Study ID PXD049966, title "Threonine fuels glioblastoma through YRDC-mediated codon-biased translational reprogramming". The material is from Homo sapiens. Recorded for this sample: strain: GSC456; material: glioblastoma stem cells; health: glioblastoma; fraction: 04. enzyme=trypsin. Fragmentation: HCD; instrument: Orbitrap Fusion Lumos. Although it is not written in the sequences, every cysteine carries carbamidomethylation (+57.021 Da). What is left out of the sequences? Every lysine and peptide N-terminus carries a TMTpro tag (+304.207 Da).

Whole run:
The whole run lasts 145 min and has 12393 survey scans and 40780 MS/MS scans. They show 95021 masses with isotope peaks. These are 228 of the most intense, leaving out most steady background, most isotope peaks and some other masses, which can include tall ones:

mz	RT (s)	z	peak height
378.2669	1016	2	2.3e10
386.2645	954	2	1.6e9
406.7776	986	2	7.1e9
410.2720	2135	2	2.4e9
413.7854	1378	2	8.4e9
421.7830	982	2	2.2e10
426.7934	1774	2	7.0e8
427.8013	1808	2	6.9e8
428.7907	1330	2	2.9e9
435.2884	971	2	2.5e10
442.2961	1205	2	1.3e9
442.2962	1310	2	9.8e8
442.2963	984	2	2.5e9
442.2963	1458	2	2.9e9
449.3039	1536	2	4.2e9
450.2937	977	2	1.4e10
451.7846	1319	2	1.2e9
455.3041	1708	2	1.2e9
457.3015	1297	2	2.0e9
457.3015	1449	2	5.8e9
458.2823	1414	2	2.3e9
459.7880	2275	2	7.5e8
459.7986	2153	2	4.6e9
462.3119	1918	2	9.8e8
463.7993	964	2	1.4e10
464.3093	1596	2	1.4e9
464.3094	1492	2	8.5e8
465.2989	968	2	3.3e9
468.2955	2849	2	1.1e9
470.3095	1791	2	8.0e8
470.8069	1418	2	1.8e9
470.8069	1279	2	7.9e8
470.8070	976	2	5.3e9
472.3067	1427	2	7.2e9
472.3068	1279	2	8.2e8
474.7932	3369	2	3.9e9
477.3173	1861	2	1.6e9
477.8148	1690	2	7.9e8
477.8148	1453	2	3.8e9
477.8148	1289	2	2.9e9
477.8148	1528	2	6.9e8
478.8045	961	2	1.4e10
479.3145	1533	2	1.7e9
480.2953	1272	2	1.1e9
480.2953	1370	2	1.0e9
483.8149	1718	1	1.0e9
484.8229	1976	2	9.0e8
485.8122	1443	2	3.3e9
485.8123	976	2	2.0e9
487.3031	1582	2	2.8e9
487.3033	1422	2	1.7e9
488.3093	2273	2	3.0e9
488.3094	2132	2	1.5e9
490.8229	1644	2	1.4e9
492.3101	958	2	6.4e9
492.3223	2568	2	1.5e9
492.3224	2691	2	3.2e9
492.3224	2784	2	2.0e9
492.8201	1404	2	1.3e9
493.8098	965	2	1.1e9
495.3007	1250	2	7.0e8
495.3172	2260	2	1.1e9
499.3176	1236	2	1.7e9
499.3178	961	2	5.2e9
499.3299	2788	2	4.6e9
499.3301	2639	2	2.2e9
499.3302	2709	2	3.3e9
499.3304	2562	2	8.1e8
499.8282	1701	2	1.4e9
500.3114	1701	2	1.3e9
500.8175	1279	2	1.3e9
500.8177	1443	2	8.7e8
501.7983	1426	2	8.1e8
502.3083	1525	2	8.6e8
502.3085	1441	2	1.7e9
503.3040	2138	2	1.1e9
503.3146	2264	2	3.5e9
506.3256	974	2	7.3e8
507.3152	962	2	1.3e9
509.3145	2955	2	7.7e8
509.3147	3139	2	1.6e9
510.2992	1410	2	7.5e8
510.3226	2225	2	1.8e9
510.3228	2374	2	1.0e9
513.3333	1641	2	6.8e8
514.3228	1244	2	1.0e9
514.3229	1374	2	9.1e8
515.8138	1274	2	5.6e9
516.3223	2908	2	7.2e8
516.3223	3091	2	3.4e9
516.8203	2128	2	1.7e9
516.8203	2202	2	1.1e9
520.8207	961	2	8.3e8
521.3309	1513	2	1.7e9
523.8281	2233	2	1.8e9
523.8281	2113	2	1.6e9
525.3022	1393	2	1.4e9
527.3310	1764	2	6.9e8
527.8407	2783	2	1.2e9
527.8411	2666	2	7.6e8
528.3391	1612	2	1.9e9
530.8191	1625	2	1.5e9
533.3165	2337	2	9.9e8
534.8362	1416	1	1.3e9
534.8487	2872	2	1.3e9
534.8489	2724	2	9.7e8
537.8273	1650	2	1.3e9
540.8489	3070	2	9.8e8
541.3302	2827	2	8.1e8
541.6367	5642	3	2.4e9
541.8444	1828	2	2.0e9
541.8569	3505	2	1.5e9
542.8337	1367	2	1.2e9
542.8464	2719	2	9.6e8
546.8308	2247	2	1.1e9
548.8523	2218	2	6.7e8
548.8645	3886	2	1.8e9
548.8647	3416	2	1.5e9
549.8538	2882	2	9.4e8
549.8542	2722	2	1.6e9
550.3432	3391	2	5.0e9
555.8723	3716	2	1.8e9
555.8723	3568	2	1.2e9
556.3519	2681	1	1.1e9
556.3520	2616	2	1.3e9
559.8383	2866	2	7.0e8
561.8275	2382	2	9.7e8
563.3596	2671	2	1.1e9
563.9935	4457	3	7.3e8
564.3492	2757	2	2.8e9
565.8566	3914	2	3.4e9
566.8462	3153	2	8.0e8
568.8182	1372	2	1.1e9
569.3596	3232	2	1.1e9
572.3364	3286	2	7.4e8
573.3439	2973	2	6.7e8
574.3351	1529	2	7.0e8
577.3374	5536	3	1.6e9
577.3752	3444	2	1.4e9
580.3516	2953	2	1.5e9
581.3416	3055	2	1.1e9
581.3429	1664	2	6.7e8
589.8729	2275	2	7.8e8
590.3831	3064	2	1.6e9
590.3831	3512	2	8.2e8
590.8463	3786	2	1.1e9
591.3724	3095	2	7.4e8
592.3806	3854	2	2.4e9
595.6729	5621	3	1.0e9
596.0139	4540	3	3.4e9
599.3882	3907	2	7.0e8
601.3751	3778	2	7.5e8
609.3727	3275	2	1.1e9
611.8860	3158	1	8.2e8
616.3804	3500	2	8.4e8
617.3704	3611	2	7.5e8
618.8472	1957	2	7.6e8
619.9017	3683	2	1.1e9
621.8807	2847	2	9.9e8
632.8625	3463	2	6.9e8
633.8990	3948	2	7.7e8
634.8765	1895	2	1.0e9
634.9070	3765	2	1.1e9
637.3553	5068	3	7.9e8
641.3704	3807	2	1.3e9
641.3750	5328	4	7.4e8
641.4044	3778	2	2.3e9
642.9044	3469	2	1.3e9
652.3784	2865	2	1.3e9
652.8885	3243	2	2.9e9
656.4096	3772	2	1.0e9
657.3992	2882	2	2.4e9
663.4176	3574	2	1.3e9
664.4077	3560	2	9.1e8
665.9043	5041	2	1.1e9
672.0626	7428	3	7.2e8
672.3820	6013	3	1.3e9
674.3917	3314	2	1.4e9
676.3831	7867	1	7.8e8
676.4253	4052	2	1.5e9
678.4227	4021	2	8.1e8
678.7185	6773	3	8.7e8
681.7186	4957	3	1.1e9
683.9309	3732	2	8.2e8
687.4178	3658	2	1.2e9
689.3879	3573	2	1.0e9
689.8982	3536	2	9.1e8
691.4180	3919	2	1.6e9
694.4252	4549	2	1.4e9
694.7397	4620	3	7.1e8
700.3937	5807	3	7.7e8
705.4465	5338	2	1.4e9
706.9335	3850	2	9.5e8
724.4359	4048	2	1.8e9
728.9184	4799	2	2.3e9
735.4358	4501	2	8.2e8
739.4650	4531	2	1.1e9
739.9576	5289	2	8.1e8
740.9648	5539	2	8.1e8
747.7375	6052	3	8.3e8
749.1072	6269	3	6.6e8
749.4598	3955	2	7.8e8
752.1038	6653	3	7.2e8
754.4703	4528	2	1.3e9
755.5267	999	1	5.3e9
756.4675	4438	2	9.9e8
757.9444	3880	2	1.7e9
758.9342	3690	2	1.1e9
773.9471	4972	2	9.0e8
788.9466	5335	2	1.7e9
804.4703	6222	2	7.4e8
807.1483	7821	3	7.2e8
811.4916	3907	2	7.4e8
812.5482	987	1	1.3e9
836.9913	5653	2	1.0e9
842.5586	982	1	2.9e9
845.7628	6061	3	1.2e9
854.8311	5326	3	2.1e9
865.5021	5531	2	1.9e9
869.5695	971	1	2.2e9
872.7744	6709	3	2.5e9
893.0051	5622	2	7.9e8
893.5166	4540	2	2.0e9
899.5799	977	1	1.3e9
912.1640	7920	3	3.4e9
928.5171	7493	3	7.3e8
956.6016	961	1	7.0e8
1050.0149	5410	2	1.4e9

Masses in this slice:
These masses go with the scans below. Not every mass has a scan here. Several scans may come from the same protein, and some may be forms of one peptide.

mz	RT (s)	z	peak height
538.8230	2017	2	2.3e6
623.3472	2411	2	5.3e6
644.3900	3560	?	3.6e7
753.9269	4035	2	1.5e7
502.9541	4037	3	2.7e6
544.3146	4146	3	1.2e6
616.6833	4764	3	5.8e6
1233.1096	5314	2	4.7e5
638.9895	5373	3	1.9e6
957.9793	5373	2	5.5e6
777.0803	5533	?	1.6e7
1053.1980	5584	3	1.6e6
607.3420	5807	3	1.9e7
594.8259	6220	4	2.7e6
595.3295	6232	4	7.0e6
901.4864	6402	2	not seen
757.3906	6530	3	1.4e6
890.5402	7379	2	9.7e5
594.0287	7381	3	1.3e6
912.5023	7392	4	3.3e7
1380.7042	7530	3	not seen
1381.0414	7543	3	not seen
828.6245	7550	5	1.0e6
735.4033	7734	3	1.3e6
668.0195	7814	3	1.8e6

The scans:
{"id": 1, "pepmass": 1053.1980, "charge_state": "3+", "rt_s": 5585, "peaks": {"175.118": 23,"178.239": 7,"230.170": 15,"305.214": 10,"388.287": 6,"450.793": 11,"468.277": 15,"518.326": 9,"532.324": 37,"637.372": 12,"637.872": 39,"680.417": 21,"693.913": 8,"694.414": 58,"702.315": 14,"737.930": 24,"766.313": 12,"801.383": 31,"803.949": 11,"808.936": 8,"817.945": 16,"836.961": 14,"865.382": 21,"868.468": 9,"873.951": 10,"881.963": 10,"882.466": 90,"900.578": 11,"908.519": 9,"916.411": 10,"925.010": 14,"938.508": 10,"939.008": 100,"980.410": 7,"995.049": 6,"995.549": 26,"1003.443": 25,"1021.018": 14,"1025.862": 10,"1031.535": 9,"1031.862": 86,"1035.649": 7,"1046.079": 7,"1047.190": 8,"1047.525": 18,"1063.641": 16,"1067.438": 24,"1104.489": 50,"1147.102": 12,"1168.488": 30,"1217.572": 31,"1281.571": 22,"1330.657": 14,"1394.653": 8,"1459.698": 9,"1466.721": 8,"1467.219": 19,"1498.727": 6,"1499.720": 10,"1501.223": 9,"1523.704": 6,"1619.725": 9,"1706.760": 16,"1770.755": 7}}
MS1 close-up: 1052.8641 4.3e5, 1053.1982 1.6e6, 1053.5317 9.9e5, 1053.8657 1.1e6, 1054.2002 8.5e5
Matched peaks:
175.118 y1
766.313 y6
865.382 y7
980.410 y8
1067.438 y9
1168.488 y10
1281.571 y11
1394.653 y12
1523.704 y13
1770.755 y15
468.277 b1
900.578 b2
450.793 b2^2
1063.641 b3
532.324 b3^2
637.872 b5^2
694.414 b6^2
737.930 b7^2
817.945 b8^2
882.466 b9^2
939.008 b10^2
995.549 b11^2
1046.079 b12^2
1147.102 b14^2
702.315 y6-CH4SO
801.383 y7-CH4SO
916.411 y8-CH4SO
1003.443 y9-CH4SO
1104.489 y10-CH4SO
1217.572 y11-CH4SO
1330.657 y12-CH4SO
1459.698 y13-CH4SO
1619.725 y14-CH4SO
1706.760 y15-CH4SO
808.936 b8-H2O^2
873.951 b9-NH3^2
1035.649 a3
1031.862 prec-CH4SO^3
1047.190 prec-H2O^3
1047.525 prec-NH3^3
305.214 cleaved tag
Proposed peptides:
#1 YKYPNISCELLTSDVSQM[Oxidation]NDR [99%]

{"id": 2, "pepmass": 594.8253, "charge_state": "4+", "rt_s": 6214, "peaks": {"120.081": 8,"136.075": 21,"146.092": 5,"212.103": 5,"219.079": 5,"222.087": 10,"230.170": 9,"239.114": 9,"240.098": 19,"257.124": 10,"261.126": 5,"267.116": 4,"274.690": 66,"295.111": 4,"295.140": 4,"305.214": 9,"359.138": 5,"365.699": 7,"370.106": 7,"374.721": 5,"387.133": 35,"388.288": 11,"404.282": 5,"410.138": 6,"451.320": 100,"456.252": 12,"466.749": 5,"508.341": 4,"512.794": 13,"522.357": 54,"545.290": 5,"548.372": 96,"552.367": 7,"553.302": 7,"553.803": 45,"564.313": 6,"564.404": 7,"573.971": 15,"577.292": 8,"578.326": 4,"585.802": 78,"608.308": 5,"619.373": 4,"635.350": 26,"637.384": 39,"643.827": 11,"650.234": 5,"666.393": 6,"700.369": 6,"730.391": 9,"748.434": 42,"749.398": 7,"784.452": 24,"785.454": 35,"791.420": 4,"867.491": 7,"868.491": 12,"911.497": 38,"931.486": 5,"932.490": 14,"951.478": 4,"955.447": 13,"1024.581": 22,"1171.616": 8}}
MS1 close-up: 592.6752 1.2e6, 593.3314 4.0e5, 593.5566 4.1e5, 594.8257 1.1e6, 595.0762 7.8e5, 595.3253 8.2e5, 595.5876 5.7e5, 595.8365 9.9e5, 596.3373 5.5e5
Matched peaks:
451.320 y1
548.372 y2
274.690 y2^2
404.282 b1
564.313 b2
635.350 b3
748.434 b4
911.497 b5
1024.581 b6
1171.616 b7
136.075 imm. Y
305.214 cleaved tag
Proposed peptides:
#1 VCALYIM[Oxidation]AGTVDDVPK [99%]

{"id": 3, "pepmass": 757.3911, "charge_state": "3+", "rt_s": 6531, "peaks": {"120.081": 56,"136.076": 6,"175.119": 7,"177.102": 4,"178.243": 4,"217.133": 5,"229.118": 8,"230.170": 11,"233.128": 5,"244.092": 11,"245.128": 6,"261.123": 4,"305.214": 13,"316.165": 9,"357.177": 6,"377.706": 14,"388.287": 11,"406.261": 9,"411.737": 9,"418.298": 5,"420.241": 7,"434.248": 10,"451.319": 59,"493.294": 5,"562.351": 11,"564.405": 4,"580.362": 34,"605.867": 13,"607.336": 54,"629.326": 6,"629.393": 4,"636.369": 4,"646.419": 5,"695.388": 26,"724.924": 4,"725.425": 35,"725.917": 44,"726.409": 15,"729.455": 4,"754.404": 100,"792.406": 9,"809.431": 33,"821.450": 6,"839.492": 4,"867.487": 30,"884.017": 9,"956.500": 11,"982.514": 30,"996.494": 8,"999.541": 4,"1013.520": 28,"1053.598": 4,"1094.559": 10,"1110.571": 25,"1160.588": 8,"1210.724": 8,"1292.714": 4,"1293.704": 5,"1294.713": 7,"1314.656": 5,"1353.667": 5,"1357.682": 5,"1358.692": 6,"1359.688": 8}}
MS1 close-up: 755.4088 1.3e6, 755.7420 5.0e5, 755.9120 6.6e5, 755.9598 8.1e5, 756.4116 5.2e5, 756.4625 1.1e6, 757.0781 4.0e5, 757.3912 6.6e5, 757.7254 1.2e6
Matched peaks:
451.319 y1
580.362 y2
695.388 y3
809.431 y4
956.500 y5
1013.520 y6
1160.588 y7
406.261 b1
493.294 b2
607.336 b3
754.404 b4
867.487 b5
982.514 b6
1110.571 b7
1314.656 b9
562.351 y2-H2O
792.406 y4-NH3
996.494 y6-NH3
726.409 a4
839.492 a5
229.118 int ID
244.092 int DQ
357.177 int IDQ
120.081 imm. F
305.214 cleaved tag
Proposed peptides:
#1 TSNFIDQFGFNDEK [99%]

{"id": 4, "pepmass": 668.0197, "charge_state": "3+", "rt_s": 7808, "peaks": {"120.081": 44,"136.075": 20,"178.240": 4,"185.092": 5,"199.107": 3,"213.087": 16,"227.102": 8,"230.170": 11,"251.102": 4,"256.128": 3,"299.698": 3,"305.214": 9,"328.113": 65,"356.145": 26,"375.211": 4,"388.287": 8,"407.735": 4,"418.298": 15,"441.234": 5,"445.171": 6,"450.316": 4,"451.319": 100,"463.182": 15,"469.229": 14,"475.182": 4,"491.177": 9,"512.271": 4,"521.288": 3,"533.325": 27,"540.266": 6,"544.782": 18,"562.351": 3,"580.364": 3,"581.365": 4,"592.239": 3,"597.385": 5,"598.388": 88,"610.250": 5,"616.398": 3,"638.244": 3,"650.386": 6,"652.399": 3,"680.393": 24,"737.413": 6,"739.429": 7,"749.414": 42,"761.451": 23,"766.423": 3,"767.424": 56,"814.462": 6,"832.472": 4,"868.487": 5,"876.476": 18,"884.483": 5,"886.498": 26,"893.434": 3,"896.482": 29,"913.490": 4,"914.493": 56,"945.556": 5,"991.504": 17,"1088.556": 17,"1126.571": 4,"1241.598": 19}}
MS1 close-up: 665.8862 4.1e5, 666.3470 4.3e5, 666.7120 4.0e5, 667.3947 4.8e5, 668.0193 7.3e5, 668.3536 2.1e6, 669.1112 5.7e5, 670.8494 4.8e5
Matched peaks:
451.319 y1
598.388 y2
299.698 y2^2
761.451 y3
876.476 y4
991.504 y5
1088.556 y6
544.782 y6^2
418.298 b1
533.325 b2
680.393 b3
767.424 b4
914.493 b5
1126.571 b7
1241.598 b8
581.365 y2-NH3
749.414 b4-H2O
896.482 b5-H2O
652.399 a3
739.429 a4
886.498 a5
185.092 int PD-CO
213.087 int PD
328.113 int PDD
475.182 int FPDD
491.177 int PDDY
638.244 int PDDYF
120.081 imm. F
136.075 imm. Y
305.214 cleaved tag
Proposed peptides:
#1 LDFSFPDDYFK [99%]

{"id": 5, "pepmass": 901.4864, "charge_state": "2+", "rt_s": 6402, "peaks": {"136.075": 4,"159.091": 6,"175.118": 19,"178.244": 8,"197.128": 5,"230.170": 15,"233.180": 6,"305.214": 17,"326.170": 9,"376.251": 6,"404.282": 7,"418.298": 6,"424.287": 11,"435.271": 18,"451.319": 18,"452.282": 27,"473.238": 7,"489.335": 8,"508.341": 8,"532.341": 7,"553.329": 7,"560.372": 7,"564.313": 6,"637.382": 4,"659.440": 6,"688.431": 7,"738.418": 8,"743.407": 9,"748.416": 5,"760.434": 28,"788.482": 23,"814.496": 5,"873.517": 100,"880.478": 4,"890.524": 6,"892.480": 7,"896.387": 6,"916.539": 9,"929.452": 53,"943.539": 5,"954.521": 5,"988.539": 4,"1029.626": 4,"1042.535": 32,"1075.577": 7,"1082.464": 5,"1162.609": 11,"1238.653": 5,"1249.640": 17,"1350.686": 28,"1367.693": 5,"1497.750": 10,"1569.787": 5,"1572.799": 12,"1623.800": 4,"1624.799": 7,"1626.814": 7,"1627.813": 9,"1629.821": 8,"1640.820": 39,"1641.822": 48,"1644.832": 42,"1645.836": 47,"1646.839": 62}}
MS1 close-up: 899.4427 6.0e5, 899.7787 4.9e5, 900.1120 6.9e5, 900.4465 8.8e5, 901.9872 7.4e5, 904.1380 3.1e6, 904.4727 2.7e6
Matched peaks:
175.118 y1
435.271 y3
564.313 y4
760.434 y6
873.517 y7
988.539 y8
1075.577 y9
1162.609 y10
1249.640 y11
1350.686 y12
452.282 b1
553.329 b2
929.452 b6
1042.535 b7
1238.653 b9
1367.693 b10
743.407 y6-NH3
424.287 a1
892.480 prec-H2O^2
197.128 int PV
326.170 int DIP
473.238 int PVEF
305.214 cleaved tag
Proposed peptides:
#1 FTSSSDIPVEFIR [99%]

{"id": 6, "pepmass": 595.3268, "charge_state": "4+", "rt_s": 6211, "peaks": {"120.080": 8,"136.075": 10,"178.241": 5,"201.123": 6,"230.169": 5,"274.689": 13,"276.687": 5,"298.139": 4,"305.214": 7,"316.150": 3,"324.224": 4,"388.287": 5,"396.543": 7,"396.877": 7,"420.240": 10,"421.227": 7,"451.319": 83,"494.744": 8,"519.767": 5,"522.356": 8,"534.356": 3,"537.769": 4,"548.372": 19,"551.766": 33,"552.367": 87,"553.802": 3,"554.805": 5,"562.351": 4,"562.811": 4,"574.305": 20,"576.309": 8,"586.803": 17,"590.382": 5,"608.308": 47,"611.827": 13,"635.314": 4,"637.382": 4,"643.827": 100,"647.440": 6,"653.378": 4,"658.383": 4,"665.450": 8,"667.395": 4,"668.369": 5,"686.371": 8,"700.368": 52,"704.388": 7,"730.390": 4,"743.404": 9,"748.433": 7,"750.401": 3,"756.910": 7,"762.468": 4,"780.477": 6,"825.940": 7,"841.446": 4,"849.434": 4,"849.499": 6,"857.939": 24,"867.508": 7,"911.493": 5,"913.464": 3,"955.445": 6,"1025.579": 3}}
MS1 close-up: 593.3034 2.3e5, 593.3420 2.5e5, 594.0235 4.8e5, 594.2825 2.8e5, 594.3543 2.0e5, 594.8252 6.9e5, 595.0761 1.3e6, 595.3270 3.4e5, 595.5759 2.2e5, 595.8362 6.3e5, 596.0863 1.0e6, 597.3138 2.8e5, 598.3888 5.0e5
Matched peaks:
451.319 y1
548.372 y2
274.689 y2^2
647.440 y3
324.224 y3^2
762.468 y4
748.433 b4
911.493 b5
136.075 imm. Y
305.214 cleaved tag
Proposed peptides:
#1 VCALYIM[Oxidation]AGTVDDVPK isolated at M+2 [70%]

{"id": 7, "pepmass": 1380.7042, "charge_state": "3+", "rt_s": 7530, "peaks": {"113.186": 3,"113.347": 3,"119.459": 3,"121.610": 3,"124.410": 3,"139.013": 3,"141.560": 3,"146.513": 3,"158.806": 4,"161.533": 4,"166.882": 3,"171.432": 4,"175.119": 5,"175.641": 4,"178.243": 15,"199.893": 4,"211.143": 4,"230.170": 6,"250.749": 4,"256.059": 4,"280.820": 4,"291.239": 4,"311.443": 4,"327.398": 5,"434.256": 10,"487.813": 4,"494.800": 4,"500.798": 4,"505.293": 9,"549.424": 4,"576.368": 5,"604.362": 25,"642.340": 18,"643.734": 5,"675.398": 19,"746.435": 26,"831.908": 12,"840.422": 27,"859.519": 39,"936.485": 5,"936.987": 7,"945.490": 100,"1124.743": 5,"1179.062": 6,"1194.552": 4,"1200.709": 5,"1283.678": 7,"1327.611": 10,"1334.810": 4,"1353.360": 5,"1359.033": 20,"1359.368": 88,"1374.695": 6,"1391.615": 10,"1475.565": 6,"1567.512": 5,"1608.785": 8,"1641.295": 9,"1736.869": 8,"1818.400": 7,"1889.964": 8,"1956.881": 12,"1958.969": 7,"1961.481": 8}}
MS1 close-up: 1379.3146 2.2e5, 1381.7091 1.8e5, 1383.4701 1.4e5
Matched peaks:
175.119 y1
1283.678 y10
642.340 y10^2
840.422 y14^2
1889.964 y16
945.490 y16^2
434.256 b1
505.293 b2
604.362 b3
675.398 b4
746.435 b5
859.519 b6
831.908 y14-NH3^2
936.485 y16-H2O^2
576.368 a3
1359.033 prec-CH4SO^3
1374.695 prec-NH3^3
211.143 int LP
936.987 y16-H2O^2 M+1
1359.368 prec-CH4SO^3 M+1
Proposed peptides:
#1 EAVAALPPDVTTQSVM[Oxidation]GFDPLPPSDTIYSYVRPER isolated at M+1 [85%]

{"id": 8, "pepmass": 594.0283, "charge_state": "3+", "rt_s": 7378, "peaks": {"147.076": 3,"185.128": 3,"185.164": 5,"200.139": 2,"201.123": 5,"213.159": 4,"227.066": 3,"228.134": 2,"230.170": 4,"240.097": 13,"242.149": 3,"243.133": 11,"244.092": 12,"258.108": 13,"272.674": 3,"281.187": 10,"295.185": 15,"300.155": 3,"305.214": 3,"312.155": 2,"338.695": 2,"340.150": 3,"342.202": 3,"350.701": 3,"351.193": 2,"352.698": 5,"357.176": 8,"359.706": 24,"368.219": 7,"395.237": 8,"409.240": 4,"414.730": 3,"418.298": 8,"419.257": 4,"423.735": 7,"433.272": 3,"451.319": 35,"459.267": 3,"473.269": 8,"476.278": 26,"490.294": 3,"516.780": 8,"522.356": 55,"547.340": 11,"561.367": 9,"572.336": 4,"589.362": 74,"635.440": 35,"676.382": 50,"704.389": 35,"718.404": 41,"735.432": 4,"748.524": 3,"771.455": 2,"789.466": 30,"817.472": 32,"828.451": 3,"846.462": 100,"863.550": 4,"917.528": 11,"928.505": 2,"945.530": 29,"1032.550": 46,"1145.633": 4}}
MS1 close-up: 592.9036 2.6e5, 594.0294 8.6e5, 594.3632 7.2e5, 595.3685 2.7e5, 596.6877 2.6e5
Matched peaks:
451.319 y1
522.356 y2
635.440 y3
748.524 y4
863.550 y5
418.298 b1
547.340 b2
676.382 b3
789.466 b4
917.528 b5
1032.550 b6
1145.633 b7
771.455 b4-H2O
342.202 int DIL
357.176 int LQD
305.214 cleaved tag
Proposed peptides:
#1 LEELQDILAK [99%]

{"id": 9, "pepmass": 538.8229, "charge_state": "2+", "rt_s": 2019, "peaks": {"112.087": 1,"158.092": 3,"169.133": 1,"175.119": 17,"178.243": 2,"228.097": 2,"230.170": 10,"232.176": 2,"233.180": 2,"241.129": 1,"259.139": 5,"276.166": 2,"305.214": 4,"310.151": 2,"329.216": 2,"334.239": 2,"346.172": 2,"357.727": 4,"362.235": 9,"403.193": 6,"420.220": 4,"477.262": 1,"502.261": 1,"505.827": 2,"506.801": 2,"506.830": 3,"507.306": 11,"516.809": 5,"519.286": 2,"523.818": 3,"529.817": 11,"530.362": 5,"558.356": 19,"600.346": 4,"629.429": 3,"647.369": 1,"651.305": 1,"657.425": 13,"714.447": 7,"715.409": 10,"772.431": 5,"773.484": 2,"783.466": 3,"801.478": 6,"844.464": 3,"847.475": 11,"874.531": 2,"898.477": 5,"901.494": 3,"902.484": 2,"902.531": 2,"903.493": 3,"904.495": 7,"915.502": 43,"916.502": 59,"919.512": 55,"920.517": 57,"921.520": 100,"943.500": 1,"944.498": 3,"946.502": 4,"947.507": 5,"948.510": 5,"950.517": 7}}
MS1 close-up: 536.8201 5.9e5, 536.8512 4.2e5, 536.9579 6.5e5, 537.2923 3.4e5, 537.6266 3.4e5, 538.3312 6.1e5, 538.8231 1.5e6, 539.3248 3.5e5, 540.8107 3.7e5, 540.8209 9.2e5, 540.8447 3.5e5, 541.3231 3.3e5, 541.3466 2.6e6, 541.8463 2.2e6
Matched peaks:
175.119 y1
276.166 y2
420.220 y4
519.286 y5
715.409 y7
362.235 b1
558.356 b3
657.425 b4
714.447 b5
801.478 b6
902.531 b7
158.092 y1-NH3
259.139 y2-NH3
346.172 y3-NH3
403.193 y4-NH3
502.261 y5-NH3
600.346 y6-H2O
783.466 b6-H2O
334.239 a1
530.362 a3
629.429 a4
773.484 a6
874.531 a7
529.817 prec-H2O^2
112.087 imm. R-NH3
305.214 cleaved tag
Proposed peptides:
#1 GPVVGSTR [99%]

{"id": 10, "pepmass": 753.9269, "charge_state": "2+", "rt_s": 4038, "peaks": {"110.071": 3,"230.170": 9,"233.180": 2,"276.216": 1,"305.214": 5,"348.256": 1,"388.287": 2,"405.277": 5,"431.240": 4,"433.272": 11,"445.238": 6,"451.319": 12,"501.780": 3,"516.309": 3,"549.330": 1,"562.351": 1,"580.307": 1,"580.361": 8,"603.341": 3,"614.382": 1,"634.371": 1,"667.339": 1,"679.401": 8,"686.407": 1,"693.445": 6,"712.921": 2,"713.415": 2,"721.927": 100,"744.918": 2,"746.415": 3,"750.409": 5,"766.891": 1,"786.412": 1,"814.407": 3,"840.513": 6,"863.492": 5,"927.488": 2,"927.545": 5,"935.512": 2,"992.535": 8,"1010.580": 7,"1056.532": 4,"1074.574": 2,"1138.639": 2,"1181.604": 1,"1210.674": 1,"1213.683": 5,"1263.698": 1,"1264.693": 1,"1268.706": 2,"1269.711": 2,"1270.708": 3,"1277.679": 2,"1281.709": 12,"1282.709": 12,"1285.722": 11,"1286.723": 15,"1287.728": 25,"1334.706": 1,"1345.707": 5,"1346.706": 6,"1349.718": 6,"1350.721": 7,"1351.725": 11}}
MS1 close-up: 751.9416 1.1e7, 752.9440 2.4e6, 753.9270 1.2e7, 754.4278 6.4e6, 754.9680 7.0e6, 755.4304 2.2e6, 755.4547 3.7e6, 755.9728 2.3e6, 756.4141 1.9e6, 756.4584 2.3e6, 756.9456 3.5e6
Matched peaks:
451.319 y1
580.361 y2
693.445 y3
840.513 y4
927.545 y5
1074.574 y6
433.272 b1
580.307 b2
667.339 b3
814.407 b4
927.488 b5
1056.532 b6
562.351 y2-H2O
1010.580 y6-CH4SO
516.309 b2-CH4SO
603.341 b3-CH4SO
750.409 b4-CH4SO
863.492 b5-CH4SO
992.535 b6-CH4SO
405.277 a1
786.412 a4
721.927 prec-CH4SO^2
744.918 prec-H2O^2
305.214 cleaved tag
Proposed peptides:
#1 QM[Oxidation]SFLEK [99%]

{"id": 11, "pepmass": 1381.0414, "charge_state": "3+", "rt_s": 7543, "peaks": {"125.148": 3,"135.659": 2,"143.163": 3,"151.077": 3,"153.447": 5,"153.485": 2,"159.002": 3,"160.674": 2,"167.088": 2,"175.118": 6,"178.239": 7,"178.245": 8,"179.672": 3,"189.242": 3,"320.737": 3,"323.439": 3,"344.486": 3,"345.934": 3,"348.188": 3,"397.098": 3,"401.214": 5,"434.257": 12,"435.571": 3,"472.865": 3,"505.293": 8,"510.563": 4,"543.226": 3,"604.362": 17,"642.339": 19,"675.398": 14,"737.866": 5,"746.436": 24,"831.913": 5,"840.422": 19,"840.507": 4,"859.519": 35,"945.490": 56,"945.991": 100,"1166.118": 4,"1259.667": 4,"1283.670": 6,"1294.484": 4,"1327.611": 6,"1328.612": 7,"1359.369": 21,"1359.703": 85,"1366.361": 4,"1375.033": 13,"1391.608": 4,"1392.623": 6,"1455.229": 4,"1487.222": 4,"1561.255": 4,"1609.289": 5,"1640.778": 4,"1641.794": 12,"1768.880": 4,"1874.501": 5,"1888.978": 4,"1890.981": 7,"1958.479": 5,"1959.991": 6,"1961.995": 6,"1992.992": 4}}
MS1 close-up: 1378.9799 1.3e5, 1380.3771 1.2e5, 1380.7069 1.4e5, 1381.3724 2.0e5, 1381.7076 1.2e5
Matched peaks:
175.118 y1
401.214 y3
1283.670 y10
642.339 y10^2
840.422 y14^2
945.490 y16^2
1640.778 y29^2
434.257 b1
505.293 b2
604.362 b3
675.398 b4
746.436 b5
859.519 b6
831.913 y14-NH3^2
945.991 y16^2 M+1
Proposed peptides:
#1 EAVAALPPDVTTQSVM[Oxidation]GFDPLPPSDTIYSYVRPER isolated at M+2 [85%]

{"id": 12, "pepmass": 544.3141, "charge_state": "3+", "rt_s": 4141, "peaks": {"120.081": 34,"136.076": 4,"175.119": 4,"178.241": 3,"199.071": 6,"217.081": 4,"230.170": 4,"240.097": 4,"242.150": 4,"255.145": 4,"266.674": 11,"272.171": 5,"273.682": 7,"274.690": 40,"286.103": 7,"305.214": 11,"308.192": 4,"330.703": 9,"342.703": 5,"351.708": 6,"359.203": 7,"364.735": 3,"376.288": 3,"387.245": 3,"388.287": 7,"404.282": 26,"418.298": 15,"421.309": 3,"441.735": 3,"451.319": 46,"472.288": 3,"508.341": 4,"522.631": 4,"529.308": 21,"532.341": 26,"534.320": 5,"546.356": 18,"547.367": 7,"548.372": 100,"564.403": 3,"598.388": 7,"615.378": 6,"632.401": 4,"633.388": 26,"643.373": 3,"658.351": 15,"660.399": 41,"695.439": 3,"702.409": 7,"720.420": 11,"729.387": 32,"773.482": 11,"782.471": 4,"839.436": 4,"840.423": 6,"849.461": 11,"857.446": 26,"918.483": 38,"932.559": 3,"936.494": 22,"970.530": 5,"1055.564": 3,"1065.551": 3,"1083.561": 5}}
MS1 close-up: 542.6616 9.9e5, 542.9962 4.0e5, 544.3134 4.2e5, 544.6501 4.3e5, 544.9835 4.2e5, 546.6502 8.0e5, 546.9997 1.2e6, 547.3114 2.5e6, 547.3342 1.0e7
Matched peaks:
451.319 y1
548.372 y2
274.690 y2^2
695.439 y3
782.471 y4
418.298 b1
546.356 b2
633.388 b3
720.420 b4
849.461 b5
936.494 b6
1083.561 b7
615.378 b3-H2O
702.409 b4-H2O
918.483 b6-H2O
1065.551 b7-H2O
1055.564 a7
199.071 int SE-H2O
217.081 int SE
120.081 imm. F
305.214 cleaved tag
Proposed peptides:
#1 IQSSESFPK [99%]

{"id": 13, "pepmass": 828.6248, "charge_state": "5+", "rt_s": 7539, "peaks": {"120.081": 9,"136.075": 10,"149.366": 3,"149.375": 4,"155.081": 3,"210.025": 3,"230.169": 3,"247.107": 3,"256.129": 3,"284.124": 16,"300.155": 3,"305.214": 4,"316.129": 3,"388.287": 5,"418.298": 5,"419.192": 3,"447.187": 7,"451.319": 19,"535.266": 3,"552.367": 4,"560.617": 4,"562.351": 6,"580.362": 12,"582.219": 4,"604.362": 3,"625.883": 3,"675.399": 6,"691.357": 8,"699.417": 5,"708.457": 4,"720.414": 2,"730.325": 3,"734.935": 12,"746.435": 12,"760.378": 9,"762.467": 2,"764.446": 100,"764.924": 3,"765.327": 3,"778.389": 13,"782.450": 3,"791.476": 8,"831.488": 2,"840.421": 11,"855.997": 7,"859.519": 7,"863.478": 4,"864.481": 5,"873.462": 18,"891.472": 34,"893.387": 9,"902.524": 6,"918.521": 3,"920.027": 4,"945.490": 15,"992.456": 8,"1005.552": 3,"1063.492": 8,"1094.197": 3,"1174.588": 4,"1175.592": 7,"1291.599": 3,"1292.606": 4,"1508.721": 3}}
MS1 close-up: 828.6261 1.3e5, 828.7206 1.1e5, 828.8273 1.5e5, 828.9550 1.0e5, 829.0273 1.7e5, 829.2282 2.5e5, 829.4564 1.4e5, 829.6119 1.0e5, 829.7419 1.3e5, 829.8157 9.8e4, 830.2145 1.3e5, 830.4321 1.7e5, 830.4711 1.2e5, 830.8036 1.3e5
Matched peaks:
840.421 y14^2
560.617 y14^3
945.490 y16^2
1094.197 y29^3
604.362 b3
675.399 b4
746.435 b5
859.519 b6
120.081 imm. F
136.075 imm. Y
305.214 cleaved tag
Proposed peptides:
#1 EAVAALPPDVTTQSVM[Oxidation]GFDPLPPSDTIYSYVRPER [60%]

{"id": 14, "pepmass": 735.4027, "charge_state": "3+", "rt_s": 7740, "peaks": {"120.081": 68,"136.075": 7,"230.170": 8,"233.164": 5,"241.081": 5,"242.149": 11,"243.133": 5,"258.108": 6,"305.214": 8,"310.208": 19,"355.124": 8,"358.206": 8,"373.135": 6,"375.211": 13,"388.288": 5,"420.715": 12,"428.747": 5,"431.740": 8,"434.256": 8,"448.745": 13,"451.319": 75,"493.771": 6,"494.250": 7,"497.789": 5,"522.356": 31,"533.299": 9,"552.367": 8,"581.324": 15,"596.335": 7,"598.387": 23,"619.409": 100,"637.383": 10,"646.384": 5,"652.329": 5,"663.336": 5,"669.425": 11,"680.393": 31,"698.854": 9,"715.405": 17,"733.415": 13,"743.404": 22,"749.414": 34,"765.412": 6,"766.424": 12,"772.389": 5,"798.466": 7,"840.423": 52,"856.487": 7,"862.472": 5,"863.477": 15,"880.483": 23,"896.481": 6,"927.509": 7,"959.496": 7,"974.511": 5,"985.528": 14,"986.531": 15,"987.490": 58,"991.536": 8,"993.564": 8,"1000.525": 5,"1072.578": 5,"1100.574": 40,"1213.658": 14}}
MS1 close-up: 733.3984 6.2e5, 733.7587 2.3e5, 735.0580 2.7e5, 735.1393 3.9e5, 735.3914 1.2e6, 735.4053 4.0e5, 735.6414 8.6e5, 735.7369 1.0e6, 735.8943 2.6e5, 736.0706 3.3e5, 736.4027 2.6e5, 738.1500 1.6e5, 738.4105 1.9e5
Matched peaks:
451.319 y1
522.356 y2
619.409 y3
310.208 y3^2
863.477 y5
991.536 y6
434.256 b1
581.324 b2
680.393 b3
840.423 b4
987.490 b5
1100.574 b6
1213.658 b7
974.511 y6-NH3
959.496 a5
1072.578 a6
242.149 int LQ
258.108 int QE
355.124 int QED-H2O
373.135 int QED
120.081 imm. F
305.214 cleaved tag
Proposed peptides:
#1 EFVCFLLQEDPAK [99%]
Probably mixed in: GYAFIEFASFEDAK/3 at m/z 735.06, with b3 596.335, y3 637.383, b4 743.404, y4 766.424, b5 856.487, b6 985.528, y6 1000.525

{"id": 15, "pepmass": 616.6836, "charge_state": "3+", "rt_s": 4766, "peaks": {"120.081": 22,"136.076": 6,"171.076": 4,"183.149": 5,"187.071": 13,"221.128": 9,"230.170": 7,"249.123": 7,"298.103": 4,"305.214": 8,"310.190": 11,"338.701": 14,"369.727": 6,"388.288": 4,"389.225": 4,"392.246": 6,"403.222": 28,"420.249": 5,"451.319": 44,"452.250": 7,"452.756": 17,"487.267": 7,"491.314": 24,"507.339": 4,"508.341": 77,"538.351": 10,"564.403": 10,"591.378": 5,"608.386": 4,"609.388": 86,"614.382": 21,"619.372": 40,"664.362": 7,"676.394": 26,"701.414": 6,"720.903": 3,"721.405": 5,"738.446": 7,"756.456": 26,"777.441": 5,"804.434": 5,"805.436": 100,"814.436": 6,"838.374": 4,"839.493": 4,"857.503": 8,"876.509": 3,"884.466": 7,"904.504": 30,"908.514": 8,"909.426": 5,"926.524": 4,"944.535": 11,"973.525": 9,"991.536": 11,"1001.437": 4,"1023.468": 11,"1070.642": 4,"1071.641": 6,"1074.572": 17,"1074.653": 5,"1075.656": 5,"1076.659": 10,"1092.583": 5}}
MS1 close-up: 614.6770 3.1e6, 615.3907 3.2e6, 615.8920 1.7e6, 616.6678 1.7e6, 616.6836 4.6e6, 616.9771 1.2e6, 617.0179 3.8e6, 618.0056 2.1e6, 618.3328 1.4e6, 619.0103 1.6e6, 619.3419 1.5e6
Matched peaks:
451.319 y1
508.341 y2
609.388 y3
756.456 y4
857.503 y5
944.535 y6
392.246 b1
491.314 b2
619.372 b3
676.394 b4
805.436 b5
904.504 b6
991.536 b7
1092.583 b8
738.446 y4-H2O
369.727 y4-H2O^2
839.493 y5-H2O
420.249 y5-H2O^2
926.524 y6-H2O
973.525 b7-H2O
1074.572 b8-H2O
591.378 a3
777.441 a5
876.509 a6
187.071 int GE
221.128 int TF-CO
249.123 int TF
120.081 imm. F
305.214 cleaved tag
Proposed peptides:
#1 SVQGEVSTFTGK [99%]

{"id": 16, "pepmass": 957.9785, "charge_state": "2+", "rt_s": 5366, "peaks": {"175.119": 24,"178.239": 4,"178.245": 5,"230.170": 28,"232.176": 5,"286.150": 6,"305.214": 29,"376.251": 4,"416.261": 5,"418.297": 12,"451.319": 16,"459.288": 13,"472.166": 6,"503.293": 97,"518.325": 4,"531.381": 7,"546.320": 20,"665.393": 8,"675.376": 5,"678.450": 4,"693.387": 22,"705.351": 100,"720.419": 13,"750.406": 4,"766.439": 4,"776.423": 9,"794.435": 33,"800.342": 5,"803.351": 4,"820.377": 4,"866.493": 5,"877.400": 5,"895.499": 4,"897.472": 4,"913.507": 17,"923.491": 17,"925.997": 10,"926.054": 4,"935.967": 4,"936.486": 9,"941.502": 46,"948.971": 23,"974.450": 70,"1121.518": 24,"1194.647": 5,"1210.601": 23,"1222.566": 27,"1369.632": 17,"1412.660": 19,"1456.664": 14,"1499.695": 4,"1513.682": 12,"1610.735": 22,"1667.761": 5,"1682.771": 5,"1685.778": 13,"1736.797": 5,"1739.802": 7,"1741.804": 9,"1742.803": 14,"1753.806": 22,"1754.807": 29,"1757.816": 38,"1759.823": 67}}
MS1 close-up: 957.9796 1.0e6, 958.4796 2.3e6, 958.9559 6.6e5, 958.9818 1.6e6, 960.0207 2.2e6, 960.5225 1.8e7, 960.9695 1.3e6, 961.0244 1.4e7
Matched peaks:
175.119 y1
416.261 y3
503.293 y4
705.351 y6
820.377 y7
877.400 y8
974.450 y9
1121.518 y10
1222.566 y11
1369.632 y12
1456.664 y13
1513.682 y14
459.288 b2
546.320 b3
693.387 b4
794.435 b5
941.502 b6
1210.601 b9
1412.660 b11
1499.695 b12
286.150 y2-NH3
803.351 y7-NH3
675.376 b4-H2O
776.423 b5-H2O
923.491 b6-H2O
518.325 a3
665.393 a4
766.439 a5
913.507 a6
948.971 prec-H2O^2
472.166 int PGDSD
305.214 cleaved tag
Proposed peptides:
#1 PGSFTFPGDSDSLQR [99%]

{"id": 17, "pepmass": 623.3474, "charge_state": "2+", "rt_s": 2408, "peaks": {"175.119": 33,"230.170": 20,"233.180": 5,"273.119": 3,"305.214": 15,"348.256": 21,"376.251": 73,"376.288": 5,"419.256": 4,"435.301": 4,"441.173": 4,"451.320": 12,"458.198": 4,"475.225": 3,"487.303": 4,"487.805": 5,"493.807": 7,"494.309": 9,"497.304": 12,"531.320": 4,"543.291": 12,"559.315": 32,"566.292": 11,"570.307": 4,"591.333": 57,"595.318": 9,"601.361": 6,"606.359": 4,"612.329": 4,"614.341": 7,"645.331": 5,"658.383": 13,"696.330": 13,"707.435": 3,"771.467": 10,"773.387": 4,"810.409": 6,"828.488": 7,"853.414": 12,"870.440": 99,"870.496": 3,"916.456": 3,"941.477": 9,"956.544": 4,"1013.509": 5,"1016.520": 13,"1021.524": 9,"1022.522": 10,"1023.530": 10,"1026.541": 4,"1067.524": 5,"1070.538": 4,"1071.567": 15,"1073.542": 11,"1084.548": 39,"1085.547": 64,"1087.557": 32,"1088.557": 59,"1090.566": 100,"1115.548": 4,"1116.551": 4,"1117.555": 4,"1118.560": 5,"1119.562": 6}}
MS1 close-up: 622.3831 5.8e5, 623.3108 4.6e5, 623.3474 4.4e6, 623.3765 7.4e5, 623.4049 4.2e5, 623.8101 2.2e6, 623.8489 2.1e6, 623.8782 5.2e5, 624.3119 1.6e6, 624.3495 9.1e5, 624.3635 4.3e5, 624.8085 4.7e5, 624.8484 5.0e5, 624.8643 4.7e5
Matched peaks:
175.119 y1
475.225 y4
645.331 y6
773.387 y8
870.440 y9
376.251 b1
601.361 b4
658.383 b5
771.467 b6
828.488 b7
956.544 b8
1071.567 b9
273.119 y2-NH3
458.198 y4-NH3
853.414 y9-NH3
348.256 a1
614.341 prec-H2O^2
305.214 cleaved tag
Proposed peptides:
#1 APGAGLGQDR [99%]

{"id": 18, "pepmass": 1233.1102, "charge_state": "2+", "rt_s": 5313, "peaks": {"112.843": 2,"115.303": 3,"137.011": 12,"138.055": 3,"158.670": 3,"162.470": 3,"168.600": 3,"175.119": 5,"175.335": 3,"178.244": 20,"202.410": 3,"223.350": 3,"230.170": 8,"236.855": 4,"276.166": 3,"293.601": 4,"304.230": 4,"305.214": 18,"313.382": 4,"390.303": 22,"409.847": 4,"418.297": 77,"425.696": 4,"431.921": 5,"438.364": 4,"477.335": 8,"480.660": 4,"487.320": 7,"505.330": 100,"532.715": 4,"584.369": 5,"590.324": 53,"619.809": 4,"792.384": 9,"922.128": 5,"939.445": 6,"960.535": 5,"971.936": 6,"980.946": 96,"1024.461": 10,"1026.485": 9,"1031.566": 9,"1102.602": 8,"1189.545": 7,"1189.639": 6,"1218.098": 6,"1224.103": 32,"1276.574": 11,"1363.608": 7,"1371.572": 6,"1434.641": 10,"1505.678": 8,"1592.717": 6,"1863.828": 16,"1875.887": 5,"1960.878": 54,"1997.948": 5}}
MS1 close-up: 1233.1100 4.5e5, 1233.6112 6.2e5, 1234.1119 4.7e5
Matched peaks:
175.119 y1
276.166 y2
590.324 y5
792.384 y7
939.445 y8
1026.485 y9
1189.545 y10
1276.574 y11
1363.608 y12
1434.641 y13
1505.678 y14
1592.717 y15
1863.828 y18
1960.878 y19
980.946 y19^2
1024.461 y20^2
418.297 b1
505.330 b2
960.535 b7
1031.566 b8
1102.602 b9
1189.639 b10
1875.887 b16
971.936 y19-H2O^2
487.320 b2-H2O
584.369 b3-H2O
390.303 a1
477.335 a2
1224.103 prec-H2O^2
305.214 cleaved tag
Proposed peptides:
#1 LSPPSSSAASSYSFSDLNSTR [99%]

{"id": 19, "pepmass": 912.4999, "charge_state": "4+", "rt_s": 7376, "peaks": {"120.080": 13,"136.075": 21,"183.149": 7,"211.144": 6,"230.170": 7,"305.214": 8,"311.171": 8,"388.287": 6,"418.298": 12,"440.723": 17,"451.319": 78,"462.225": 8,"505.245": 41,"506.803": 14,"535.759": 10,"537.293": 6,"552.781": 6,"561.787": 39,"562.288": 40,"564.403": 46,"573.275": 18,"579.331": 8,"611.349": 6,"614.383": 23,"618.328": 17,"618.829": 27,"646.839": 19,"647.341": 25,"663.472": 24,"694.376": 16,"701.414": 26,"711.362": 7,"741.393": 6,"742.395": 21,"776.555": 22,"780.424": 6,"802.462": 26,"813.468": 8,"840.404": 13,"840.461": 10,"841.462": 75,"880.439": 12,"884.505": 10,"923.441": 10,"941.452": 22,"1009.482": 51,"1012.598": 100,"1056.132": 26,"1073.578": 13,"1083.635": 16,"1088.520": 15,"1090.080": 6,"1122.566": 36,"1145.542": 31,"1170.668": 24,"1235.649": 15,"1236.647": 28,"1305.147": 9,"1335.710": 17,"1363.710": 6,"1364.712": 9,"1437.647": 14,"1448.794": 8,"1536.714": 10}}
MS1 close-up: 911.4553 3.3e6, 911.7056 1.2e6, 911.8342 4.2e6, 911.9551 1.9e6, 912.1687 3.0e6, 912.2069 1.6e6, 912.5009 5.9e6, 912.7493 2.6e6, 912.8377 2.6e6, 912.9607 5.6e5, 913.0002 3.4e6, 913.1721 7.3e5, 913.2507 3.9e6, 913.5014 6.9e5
Matched peaks:
451.319 y1
564.403 y2
663.472 y3
776.555 y4
1056.132 y13^2
711.362 b3
840.404 b4
941.452 b5
1088.520 b6
1145.542 b7
1437.647 b9
1536.714 b10
1090.080 b13^2
1305.147 b17^2
923.441 b5-H2O
120.080 imm. F
136.075 imm. Y
305.214 cleaved tag
Proposed peptides:
#1 YNEETFGYEVPIKEEGDYVLVLK [99%]
Probably mixed in: ELM[Oxidation]GEEILGASLSAPLTSYK/3 at m/z 911.83, with y2 614.383, b3 694.376, y3 701.414, y4 802.462, b5 880.439, b6 1009.482, y6 1012.598, y7 1083.635, b7 1122.566, y8 1170.668, b8 1235.649, b10 1363.710

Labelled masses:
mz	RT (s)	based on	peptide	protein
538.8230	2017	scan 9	GPVVGSTR	EMD
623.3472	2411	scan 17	APGAGLGQDR	EMD
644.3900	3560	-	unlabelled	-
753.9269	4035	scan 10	QM[Oxidation]SFLEK	TCF25
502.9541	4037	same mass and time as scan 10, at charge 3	QM[Oxidation]SFLEK	TCF25
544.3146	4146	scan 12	IQSSESFPK	TRIO
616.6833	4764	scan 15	SVQGEVSTFTGK	MLEC
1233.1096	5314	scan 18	LSPPSSSAASSYSFSDLNSTR	EMD
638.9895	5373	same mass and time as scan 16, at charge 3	PGSFTFPGDSDSLQR	TRIO
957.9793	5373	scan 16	PGSFTFPGDSDSLQR	TRIO
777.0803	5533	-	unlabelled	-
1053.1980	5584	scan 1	YKYPNISCELLTSDVSQM[Oxidation]NDR	PPP6R3
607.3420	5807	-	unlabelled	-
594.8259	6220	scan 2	VCALYIM[Oxidation]AGTVDDVPK	MLEC
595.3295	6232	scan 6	VCALYIM[Oxidation]AGTVDDVPK isolated at M+2 (uncertain)	MLEC, if the peptide is right
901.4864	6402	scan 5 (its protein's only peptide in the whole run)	FTSSSDIPVEFIR	C3orf33 (rests on one peptide)
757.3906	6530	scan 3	TSNFIDQFGFNDEK	PPP6R3
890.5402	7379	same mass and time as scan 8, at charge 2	LEELQDILAK	TRIO
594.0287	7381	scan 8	LEELQDILAK	TRIO
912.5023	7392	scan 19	YNEETFGYEVPIKEEGDYVLVLK	MLEC
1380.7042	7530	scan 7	EAVAALPPDVTTQSVM[Oxidation]GFDPLPPSDTIYSYVRPER isolated at M+1	TCF25
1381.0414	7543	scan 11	EAVAALPPDVTTQSVM[Oxidation]GFDPLPPSDTIYSYVRPER isolated at M+2	TCF25
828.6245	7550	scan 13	EAVAALPPDVTTQSVM[Oxidation]GFDPLPPSDTIYSYVRPER (uncertain)	TCF25, if the peptide is right
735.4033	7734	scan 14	EFVCFLLQEDPAK	TRIO
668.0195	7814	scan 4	LDFSFPDDYFK	TRIO

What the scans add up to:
- Scans 1 and 3: 2 peptides of Serine/threonine-protein phosphatase 6 regulatory subunit 3 (PPP6R3, Q5H9R7). These scans cover residues 75-95 and 555-568 of its 873 residues.
- Scans 2, 15 and 19: 3 peptides of Malectin (MLEC, Q14165). These scans cover residues 104-126, 179-190 and 205-220 of its 292 residues. Scan 6 may belong here too.
- Scans 4, 8, 12, 14 and 16: 5 peptides of Triple functional domain protein (TRIO, O75962). These scans cover residues 234-243, 286-294, 2497-2511, 3007-3017 and 3025-3037 of its 3097 residues.
- Scans 7, 10 and 11: 2 peptides of Ribosome quality control complex subunit TCF25 (TCF25, Q9BQ70). These scans cover residues 350-356 and 566-600 of its 676 residues. Scan 13 may belong here too.
- Scans 9, 17 and 18: 3 peptides of Emerin (EMD, P50402). These scans cover residues 24-31, 48-68 and 212-221 of its 254 residues.